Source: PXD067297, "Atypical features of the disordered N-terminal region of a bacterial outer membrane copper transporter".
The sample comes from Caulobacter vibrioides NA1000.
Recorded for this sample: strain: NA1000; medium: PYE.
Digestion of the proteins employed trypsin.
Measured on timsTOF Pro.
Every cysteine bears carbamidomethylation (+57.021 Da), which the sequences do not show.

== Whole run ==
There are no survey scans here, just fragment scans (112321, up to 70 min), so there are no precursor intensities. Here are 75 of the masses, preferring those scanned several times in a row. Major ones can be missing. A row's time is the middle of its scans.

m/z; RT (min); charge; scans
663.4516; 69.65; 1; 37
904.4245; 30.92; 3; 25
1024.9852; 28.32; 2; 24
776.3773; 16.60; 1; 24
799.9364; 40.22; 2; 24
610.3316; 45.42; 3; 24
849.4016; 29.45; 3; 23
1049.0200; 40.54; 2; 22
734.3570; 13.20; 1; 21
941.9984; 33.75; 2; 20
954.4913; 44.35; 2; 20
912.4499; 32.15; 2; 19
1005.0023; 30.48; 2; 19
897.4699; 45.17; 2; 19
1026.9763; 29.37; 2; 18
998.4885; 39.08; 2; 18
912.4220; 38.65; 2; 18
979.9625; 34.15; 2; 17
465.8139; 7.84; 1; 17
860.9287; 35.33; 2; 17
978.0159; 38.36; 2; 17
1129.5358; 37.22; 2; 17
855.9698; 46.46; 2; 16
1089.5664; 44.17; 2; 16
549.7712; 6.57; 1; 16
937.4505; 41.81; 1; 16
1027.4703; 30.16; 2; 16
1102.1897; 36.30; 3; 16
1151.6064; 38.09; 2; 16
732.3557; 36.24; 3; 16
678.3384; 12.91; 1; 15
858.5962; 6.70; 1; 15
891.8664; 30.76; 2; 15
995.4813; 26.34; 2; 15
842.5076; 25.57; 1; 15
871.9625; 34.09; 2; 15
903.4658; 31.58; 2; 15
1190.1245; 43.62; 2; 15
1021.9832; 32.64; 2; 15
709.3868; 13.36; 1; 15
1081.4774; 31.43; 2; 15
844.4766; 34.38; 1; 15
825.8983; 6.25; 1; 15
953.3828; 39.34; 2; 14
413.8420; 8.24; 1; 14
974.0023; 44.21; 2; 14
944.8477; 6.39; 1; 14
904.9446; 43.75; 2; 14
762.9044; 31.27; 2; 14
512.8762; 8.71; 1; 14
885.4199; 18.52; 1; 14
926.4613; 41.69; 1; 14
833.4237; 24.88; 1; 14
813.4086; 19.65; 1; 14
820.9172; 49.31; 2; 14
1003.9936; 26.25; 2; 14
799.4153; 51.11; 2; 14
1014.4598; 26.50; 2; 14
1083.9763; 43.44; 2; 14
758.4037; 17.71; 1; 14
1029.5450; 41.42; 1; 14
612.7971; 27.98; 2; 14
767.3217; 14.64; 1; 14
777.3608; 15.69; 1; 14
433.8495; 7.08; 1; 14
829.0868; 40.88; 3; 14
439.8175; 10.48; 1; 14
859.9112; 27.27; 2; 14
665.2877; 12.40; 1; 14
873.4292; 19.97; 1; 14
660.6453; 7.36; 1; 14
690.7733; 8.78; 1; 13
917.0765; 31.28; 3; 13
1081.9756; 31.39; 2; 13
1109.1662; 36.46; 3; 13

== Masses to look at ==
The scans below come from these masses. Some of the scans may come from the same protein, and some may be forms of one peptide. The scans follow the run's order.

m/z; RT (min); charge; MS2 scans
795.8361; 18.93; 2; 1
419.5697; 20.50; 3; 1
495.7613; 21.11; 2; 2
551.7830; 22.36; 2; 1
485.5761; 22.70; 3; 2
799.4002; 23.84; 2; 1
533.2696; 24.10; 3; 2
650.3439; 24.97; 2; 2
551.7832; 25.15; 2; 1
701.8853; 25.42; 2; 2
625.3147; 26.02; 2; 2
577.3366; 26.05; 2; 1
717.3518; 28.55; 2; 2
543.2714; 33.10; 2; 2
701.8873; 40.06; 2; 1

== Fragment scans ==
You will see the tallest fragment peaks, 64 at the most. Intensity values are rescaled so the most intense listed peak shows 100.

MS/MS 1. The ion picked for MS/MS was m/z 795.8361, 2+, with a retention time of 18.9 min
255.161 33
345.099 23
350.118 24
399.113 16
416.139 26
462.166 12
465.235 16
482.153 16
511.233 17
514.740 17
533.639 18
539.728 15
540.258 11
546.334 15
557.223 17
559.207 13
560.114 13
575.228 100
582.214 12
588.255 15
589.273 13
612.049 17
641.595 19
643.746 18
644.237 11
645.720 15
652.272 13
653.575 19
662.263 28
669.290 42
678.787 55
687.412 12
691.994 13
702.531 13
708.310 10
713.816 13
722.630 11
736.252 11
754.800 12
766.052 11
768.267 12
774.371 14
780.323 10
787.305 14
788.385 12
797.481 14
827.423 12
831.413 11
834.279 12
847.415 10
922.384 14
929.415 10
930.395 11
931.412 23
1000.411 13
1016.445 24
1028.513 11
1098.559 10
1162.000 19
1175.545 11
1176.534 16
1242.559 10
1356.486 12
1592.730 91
Possible sequences:
- DNDAPRPYSPQDSE 99%
Protein: DEAD-box RNA helicase-like protein (CCNA_01546, A0A0H3C896)
Identified fragments:
- y3, 350.118
- y5, 575.228
- y6, 662.263
- y8, 922.384
- y10, 1175.545
- b3, 345.099
- b4, 416.139
- b6, 669.290
- b8, 929.415
- b9, 1016.445
- b12^2, 678.787
- y5-H2O, 557.223
- b4-NH3, 399.113
- b6-NH3, 652.272

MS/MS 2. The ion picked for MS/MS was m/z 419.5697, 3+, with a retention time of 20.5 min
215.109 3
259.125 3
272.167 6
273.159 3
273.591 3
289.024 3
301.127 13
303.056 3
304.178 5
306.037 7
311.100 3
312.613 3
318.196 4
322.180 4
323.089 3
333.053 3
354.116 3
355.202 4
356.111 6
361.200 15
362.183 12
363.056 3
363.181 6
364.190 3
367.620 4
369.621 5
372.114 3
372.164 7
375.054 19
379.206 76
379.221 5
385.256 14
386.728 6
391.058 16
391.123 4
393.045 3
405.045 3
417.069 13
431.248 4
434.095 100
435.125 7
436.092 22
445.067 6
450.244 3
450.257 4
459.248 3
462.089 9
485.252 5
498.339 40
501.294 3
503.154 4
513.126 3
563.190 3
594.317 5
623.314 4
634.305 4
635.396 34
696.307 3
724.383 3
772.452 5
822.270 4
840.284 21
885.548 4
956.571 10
Possible sequences:
- YHALHHLLPR 99%
Protein: Ceramide hydroxylase (cerH, A0A0H3C677)
Identified fragments:
- y2, 272.167
- y3, 385.256
- y4, 498.339
- y5, 635.396
- y5^2, 318.196
- y6, 772.452
- y6^2, 386.728
- y7, 885.548
- y8, 956.571
- b2, 301.127
- b3, 372.164
- b4, 485.252

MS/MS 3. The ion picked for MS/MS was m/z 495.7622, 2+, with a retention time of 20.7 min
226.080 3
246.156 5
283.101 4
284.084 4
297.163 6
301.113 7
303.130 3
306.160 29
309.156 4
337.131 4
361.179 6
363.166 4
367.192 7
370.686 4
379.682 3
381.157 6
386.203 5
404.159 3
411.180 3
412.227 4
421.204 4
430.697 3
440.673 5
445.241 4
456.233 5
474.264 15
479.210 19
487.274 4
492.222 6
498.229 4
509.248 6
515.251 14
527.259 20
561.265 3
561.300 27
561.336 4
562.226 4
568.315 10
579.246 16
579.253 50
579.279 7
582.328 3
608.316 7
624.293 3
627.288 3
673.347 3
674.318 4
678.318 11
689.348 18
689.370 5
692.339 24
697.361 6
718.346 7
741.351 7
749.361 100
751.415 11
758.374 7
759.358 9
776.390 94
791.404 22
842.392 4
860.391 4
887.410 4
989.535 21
Possible sequences:
- TLSQSLDAR 99%
Protein: Polar localization protein TipN (tipN, A0A0H3C899)
Identified fragments:
- y2, 246.156
- y3, 361.179
- y4, 474.264
- y5, 561.300
- y6, 689.348
- y7, 776.390
- y8^2, 445.241
- y7-H2O, 758.374
- y7-NH3, 759.358
- b4-H2O, 412.227
- SQS internal, 303.130

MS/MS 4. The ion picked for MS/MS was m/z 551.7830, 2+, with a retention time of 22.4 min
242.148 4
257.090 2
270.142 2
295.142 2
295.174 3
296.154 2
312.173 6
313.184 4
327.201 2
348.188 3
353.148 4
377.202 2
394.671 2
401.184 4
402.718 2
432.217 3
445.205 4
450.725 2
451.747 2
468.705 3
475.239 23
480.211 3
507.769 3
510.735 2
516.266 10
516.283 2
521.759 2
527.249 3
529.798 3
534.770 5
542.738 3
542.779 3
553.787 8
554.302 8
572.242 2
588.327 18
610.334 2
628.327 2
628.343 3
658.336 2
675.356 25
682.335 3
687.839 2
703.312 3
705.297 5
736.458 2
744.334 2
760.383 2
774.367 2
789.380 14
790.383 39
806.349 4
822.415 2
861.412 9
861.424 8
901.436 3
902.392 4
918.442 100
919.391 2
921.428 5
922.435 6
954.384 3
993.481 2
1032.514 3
Possible sequences:
- ALGADSLYHR 99%
Protein: Ceramide hydroxylase (cerH, A0A0H3C677)
Identified fragments:
- y2, 312.173
- y3, 475.239
- y4, 588.327
- y5, 675.356
- y6, 790.383
- y7, 861.424
- y8, 918.442
- y9^2, 516.266
- b3, 242.148
- b4, 313.184
- b7, 628.327
- y5-NH3, 658.336
- y8-H2O^2, 450.725
- b4-H2O, 295.174
- p-H2O^2, 542.779

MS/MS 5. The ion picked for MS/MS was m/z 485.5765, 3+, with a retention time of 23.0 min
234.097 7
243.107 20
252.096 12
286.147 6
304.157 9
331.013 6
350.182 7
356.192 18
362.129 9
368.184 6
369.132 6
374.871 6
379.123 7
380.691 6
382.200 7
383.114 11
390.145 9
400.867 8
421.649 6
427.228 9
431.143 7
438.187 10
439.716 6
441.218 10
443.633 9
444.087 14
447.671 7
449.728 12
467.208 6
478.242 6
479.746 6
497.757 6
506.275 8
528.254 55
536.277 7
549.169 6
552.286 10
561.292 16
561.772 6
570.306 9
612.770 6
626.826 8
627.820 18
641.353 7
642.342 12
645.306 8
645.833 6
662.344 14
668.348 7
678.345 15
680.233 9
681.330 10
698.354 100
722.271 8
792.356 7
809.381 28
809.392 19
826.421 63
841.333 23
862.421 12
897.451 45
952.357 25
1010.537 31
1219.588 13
Possible sequences:
- MANQLAQGLSHER 99%
Protein: Polar localization protein TipN (tipN, A0A0H3C899)
Identified fragments:
- y2, 304.157
- y3, 441.218
- y4, 528.254
- y6, 698.354
- y7, 826.421
- y8, 897.451
- y9, 1010.537
- y11^2, 626.826
- y12^2, 662.344
- y2-H2O, 286.147
- y6-NH3, 681.330
- y7-NH3, 809.392
- y10-NH3^2, 561.292
- NQ internal, 243.107
- NQL internal, 356.192
- ANQL internal, 427.228

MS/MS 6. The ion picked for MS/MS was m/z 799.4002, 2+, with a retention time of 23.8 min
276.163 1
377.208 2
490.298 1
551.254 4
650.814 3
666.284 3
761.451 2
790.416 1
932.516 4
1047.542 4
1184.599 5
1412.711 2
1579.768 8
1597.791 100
Possible sequences:
- GGALDHDGNGTILTTR 99%
Protein: Porphyromonas-type peptidyl-arginine deiminase (CCNA_00211, A0A0H3C5E1)
Identified fragments:
- y4, 490.298
- y7, 761.451
- y9, 932.516
- y10, 1047.542
- y11, 1184.599
- y13, 1412.711
- b6, 551.254
- b7, 666.284
- p, 1597.791

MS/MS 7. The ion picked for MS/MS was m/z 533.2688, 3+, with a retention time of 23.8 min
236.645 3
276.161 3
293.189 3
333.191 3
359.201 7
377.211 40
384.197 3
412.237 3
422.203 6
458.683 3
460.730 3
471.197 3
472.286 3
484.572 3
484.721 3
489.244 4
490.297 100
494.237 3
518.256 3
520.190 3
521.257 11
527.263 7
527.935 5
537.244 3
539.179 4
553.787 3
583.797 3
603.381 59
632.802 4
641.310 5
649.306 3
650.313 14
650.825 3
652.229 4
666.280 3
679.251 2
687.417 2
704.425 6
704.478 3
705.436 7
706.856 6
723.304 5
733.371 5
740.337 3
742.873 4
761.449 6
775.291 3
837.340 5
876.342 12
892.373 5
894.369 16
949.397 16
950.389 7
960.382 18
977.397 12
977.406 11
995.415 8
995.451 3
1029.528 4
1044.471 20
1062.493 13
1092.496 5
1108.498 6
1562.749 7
Same neutral mass as scan 6, at another charge and at about the same time. Shared peaks include scan 6's b7, y4 and y7.
Possible sequences:
- GGALDHDGNGTILTTR 99%
Protein: Porphyromonas-type peptidyl-arginine deiminase (CCNA_00211, A0A0H3C5E1)
Identified fragments:
- y2, 276.161
- y3, 377.211
- y4, 490.297
- y5, 603.381
- y6, 704.425
- y7, 761.449
- y12^2, 650.313
- y13^2, 706.856
- b7, 666.280
- b8, 723.304
- b9, 837.340
- b10, 894.369
- b11, 995.415
- b12, 1108.498
- y3-H2O, 359.201
- y4-H2O, 472.286
- y4-H2O^2, 236.645
- y5-H2O^2, 293.189
- y10-H2O, 1029.528
- y11-H2O^2, 583.797
- y12-H2O^2, 641.310
- y14-H2O^2, 733.371
- b11-H2O, 977.406
- p-H2O^3, 527.263

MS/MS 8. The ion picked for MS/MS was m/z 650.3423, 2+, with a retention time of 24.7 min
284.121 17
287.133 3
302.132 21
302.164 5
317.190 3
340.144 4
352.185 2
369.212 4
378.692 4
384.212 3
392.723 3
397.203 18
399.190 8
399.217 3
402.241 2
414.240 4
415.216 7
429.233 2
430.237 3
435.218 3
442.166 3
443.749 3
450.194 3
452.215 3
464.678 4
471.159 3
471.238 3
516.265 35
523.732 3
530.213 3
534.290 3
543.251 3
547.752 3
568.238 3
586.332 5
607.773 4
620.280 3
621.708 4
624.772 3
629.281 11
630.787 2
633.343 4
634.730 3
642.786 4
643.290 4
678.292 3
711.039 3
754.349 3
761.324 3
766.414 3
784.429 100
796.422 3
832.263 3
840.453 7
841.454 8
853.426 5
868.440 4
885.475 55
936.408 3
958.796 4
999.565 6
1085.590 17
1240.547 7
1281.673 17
Possible sequences:
- DVSITPTTAPAAR 99%
Protein: DEAD-box RNA helicase-like protein (CCNA_01546, A0A0H3C896)
Identified fragments:
- y3, 317.190
- y4, 414.240
- y6, 586.332
- y8, 784.429
- y8^2, 392.723
- y9, 885.475
- y11, 1085.590
- b3, 302.132
- b4, 415.216
- b5, 516.265
- y8-H2O, 766.414
- y8-NH3^2, 384.212
- y11-H2O^2, 534.290
- b3-H2O, 284.121
- b4-H2O, 397.203
- b9-H2O, 868.440

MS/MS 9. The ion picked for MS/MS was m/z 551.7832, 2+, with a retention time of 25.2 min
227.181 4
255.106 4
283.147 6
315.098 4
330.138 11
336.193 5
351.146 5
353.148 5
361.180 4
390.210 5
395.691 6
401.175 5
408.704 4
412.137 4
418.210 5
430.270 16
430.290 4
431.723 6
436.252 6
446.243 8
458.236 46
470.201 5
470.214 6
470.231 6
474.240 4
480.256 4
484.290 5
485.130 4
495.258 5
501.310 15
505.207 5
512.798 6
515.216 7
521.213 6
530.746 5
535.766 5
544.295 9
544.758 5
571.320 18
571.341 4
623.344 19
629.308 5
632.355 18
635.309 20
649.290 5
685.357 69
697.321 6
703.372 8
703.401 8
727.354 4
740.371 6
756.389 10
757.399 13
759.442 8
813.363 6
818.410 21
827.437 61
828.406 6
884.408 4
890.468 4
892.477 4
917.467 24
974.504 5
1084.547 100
Possible sequences:
- QFAANLPADR 99%
Protein: Ribosomal RNA small subunit methyltransferase H (rsmH, B8H0A2)
Identified fragments:
- y3, 361.180
- y4, 458.236
- y5, 571.320
- y6, 685.357
- y7, 756.389
- y8, 827.437
- y9, 974.504
- b4, 418.210
- b4-NH3, 401.175
- b5-NH3, 515.216
- a4, 390.210

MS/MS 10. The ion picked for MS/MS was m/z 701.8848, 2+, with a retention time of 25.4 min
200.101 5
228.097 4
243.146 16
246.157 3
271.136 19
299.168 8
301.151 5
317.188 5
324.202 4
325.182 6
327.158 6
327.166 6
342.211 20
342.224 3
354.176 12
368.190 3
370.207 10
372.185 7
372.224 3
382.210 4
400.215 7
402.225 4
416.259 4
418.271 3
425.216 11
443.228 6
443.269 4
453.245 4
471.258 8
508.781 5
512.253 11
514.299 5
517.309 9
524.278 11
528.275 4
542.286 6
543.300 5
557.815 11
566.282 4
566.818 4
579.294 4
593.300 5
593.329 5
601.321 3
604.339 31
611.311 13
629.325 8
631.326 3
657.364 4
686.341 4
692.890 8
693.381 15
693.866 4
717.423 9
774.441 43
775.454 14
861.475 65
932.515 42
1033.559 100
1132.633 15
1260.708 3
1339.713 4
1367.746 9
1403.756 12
Possible sequences:
- AAGAVTASGISTVAAR 99%
Protein: Polar localization protein TipN (tipN, A0A0H3C899)
Identified fragments:
- y2, 246.157
- y3, 317.188
- y4, 416.259
- y5, 517.309
- y6, 604.339
- y7, 717.423
- y8, 774.441
- y9, 861.475
- y10, 932.515
- y11, 1033.559
- y12, 1132.633
- y12^2, 566.818
- y14, 1260.708
- b3, 200.101
- b4, 271.136
- b5, 370.207
- b6, 471.258
- b7, 542.286
- b8, 629.325
- b9, 686.341
- y11-NH3^2, 508.781
- y12-H2O^2, 557.815
- y13-H2O^2, 593.329
- y15-H2O^2, 657.364
- b6-H2O, 453.245
- b7-H2O, 524.278
- b8-H2O, 611.311
- a4, 243.146
- a5, 342.211
- a7, 514.299
- p-H2O^2, 692.890
- p-NH3^2, 693.381
- AGAV internal, 299.168

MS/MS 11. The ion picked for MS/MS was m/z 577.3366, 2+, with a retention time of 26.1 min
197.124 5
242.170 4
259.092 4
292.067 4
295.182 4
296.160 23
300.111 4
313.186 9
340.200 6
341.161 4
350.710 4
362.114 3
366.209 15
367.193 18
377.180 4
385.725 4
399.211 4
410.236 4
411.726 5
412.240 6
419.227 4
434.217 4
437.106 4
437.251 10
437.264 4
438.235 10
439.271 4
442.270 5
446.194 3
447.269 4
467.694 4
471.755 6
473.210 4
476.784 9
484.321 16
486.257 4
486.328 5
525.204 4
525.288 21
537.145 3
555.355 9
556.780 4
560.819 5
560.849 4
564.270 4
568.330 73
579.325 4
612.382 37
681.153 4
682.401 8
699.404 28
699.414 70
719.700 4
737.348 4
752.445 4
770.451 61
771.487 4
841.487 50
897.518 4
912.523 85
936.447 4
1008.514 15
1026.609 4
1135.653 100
Possible sequences:
- QIAAASGAPLVR 99%
Protein: Porphyromonas-type peptidyl-arginine deiminase (CCNA_00211, A0A0H3C5E1)
Identified fragments:
- y4, 484.321
- y5, 555.355
- y6, 612.382
- y7, 699.414
- y8, 770.451
- y8^2, 385.725
- y9, 841.487
- y10, 912.523
- b3, 313.186
- y8-H2O, 752.445
- y9-H2O^2, 412.240
- b3-NH3, 296.160
- b4-H2O, 366.209
- b4-NH3, 367.193
- b5-H2O, 437.251
- b5-NH3, 438.235
- p-H2O^2, 568.330

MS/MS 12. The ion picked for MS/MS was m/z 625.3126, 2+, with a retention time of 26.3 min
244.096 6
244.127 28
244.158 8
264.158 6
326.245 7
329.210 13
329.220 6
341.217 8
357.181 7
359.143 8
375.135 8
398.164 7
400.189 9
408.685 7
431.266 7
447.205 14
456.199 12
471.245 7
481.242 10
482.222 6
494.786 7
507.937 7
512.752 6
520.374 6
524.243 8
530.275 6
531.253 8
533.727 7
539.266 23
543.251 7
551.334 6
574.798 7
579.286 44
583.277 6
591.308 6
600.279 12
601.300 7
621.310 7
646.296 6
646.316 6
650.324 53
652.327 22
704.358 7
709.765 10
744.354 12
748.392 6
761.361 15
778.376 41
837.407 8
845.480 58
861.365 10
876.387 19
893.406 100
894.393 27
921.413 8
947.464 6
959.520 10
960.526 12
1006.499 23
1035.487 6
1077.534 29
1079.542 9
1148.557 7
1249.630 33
Possible sequences:
- TAAIDQAFQER 99%
Protein: Polar localization protein TipN (tipN, A0A0H3C899)
Identified fragments:
- y4, 579.286
- y5, 650.324
- y6, 778.376
- y7, 893.406
- y7^2, 447.205
- y8, 1006.499
- y9, 1077.534
- y9^2, 539.266
- y10, 1148.557
- y10^2, 574.798
- b3, 244.127
- y6-NH3, 761.361
- y7-NH3, 876.387
- b6-NH3, 583.277

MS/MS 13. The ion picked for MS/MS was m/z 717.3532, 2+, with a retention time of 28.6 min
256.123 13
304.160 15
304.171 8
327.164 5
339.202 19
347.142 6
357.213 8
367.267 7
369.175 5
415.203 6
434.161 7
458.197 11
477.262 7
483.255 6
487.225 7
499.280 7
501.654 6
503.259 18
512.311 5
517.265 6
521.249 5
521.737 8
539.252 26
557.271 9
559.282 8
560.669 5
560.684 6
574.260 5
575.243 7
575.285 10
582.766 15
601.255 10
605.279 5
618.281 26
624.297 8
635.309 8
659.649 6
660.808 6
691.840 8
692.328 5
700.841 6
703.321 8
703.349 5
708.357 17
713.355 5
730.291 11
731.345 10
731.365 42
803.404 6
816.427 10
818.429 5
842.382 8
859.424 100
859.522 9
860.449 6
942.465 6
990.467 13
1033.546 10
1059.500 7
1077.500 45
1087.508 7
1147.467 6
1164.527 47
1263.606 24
Possible sequences:
- LGVSSMQLDQAER 99%
Protein: Ribosomal RNA small subunit methyltransferase H (rsmH, B8H0A2)
Identified fragments:
- y2, 304.160
- y4, 503.259
- y5, 618.281
- y6, 731.365
- y7, 859.424
- y8, 990.467
- y9, 1077.500
- y9^2, 539.252
- y10, 1164.527
- y10^2, 582.766
- y11, 1263.606
- y12^2, 660.808
- b4, 357.213
- b6, 575.285
- b7, 703.349
- b8, 816.427
- b10, 1059.500
- y5-NH3, 601.255
- y6-H2O, 713.355
- y8-NH3^2, 487.225
- y10-NH3^2, 574.260
- b4-H2O, 339.202
- b6-H2O, 557.271
- p-H2O^2, 708.357

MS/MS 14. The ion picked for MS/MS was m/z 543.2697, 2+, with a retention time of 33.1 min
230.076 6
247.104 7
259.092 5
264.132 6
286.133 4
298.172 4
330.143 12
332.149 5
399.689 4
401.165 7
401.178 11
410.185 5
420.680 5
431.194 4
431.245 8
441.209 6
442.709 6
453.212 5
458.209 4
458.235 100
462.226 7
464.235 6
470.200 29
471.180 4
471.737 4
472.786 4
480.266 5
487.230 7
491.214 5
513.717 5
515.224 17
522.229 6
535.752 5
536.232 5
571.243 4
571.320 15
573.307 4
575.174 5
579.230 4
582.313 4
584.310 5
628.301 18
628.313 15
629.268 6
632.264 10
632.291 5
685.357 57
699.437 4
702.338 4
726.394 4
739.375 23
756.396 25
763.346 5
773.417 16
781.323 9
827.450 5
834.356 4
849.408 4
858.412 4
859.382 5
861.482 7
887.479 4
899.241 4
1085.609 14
Relative to scan 9, the neutral mass is about 17.03 Da lighter. Recurring here: scan 9's y4, y5, y6, y7 and y8. Moved by the same mass: that scan's b4 to 401.178.
Possible sequences:
- (-17.03)-QFAANLPADR 99%
Protein: Ribosomal RNA small subunit methyltransferase H (rsmH, B8H0A2)
Identified fragments:
- y4, 458.235
- y5, 571.320
- y6, 685.357
- y7, 756.396
- y8, 827.450
- b3, 330.143
- b4, 401.178
- b5, 515.224
- b6, 628.313
- y4-NH3, 441.209
- y7-NH3, 739.375
- a5, 487.230

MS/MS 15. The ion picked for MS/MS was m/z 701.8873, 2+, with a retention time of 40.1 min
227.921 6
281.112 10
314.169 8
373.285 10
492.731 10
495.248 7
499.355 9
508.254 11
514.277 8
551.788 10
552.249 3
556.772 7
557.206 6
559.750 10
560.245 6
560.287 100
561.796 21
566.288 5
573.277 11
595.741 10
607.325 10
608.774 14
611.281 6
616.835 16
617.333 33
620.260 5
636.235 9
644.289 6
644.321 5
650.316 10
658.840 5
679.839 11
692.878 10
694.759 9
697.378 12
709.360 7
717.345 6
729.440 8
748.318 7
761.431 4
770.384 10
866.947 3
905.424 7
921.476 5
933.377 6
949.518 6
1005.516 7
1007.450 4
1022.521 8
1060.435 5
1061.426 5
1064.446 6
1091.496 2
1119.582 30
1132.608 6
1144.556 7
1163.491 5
Possible sequences:
- AVLPTGASVVAFDR 99%
Protein: Ribosomal RNA small subunit methyltransferase H (rsmH, B8H0A2)
Identified fragments:
- y4, 508.254
- y5, 607.325
- y9, 921.476
- y10, 1022.521
- y11, 1119.582
- y11^2, 560.287
- y12^2, 616.835
- b8, 697.378
- y10-NH3, 1005.516
- y11-NH3^2, 551.788
- p-H2O^2, 692.878

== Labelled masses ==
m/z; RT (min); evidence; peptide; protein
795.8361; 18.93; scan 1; DNDAPRPYSPQDSE; DEAD-box RNA helicase-like protein (A0A0H3C896)
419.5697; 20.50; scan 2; YHALHHLLPR; cerH
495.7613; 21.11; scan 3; TLSQSLDAR; tipN
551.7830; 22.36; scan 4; ALGADSLYHR; cerH
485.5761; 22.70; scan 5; MANQLAQGLSHER; tipN
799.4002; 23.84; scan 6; GGALDHDGNGTILTTR; Porphyromonas-type peptidyl-arginine deiminase (A0A0H3C5E1)
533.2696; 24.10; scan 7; GGALDHDGNGTILTTR; Porphyromonas-type peptidyl-arginine deiminase (A0A0H3C5E1)
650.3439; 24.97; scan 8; DVSITPTTAPAAR; DEAD-box RNA helicase-like protein (A0A0H3C896)
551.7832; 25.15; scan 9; QFAANLPADR; rsmH
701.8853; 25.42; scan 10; AAGAVTASGISTVAAR; tipN
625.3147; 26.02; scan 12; TAAIDQAFQER; tipN
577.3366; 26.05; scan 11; QIAAASGAPLVR; Porphyromonas-type peptidyl-arginine deiminase (A0A0H3C5E1)
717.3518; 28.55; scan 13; LGVSSMQLDQAER; rsmH
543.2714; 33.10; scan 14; (-17.03)-QFAANLPADR; rsmH
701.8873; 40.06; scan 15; AVLPTGASVVAFDR; rsmH

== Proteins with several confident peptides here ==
- Scans 1 and 8: 2 peptides of DEAD-box RNA helicase-like protein (CCNA_01546, A0A0H3C896). These scans cover residues 537-549 and 633-646 of its 741 residues.
- Scans 2 and 4: 2 peptides of Ceramide hydroxylase (cerH, A0A0H3C677). These scans cover residues 287-296 and 312-321 of its 351 residues.
- Scans 3, 5, 10 and 12: 4 peptides of Polar localization protein TipN (tipN, A0A0H3C899). These scans cover residues 284-296, 301-309, 637-647 and 658-673 of its 882 residues.
- Scans 6, 7 and 11: 2 peptides of Porphyromonas-type peptidyl-arginine deiminase (CCNA_00211, A0A0H3C5E1). These scans cover residues 125-136 and 143-158 of its 335 residues.
- Scans 9, 13, 14 and 15: 3 peptides of Ribosomal RNA small subunit methyltransferase H (rsmH, B8H0A2). These scans cover residues 39-52, 58-67 and 94-106 of its 311 residues.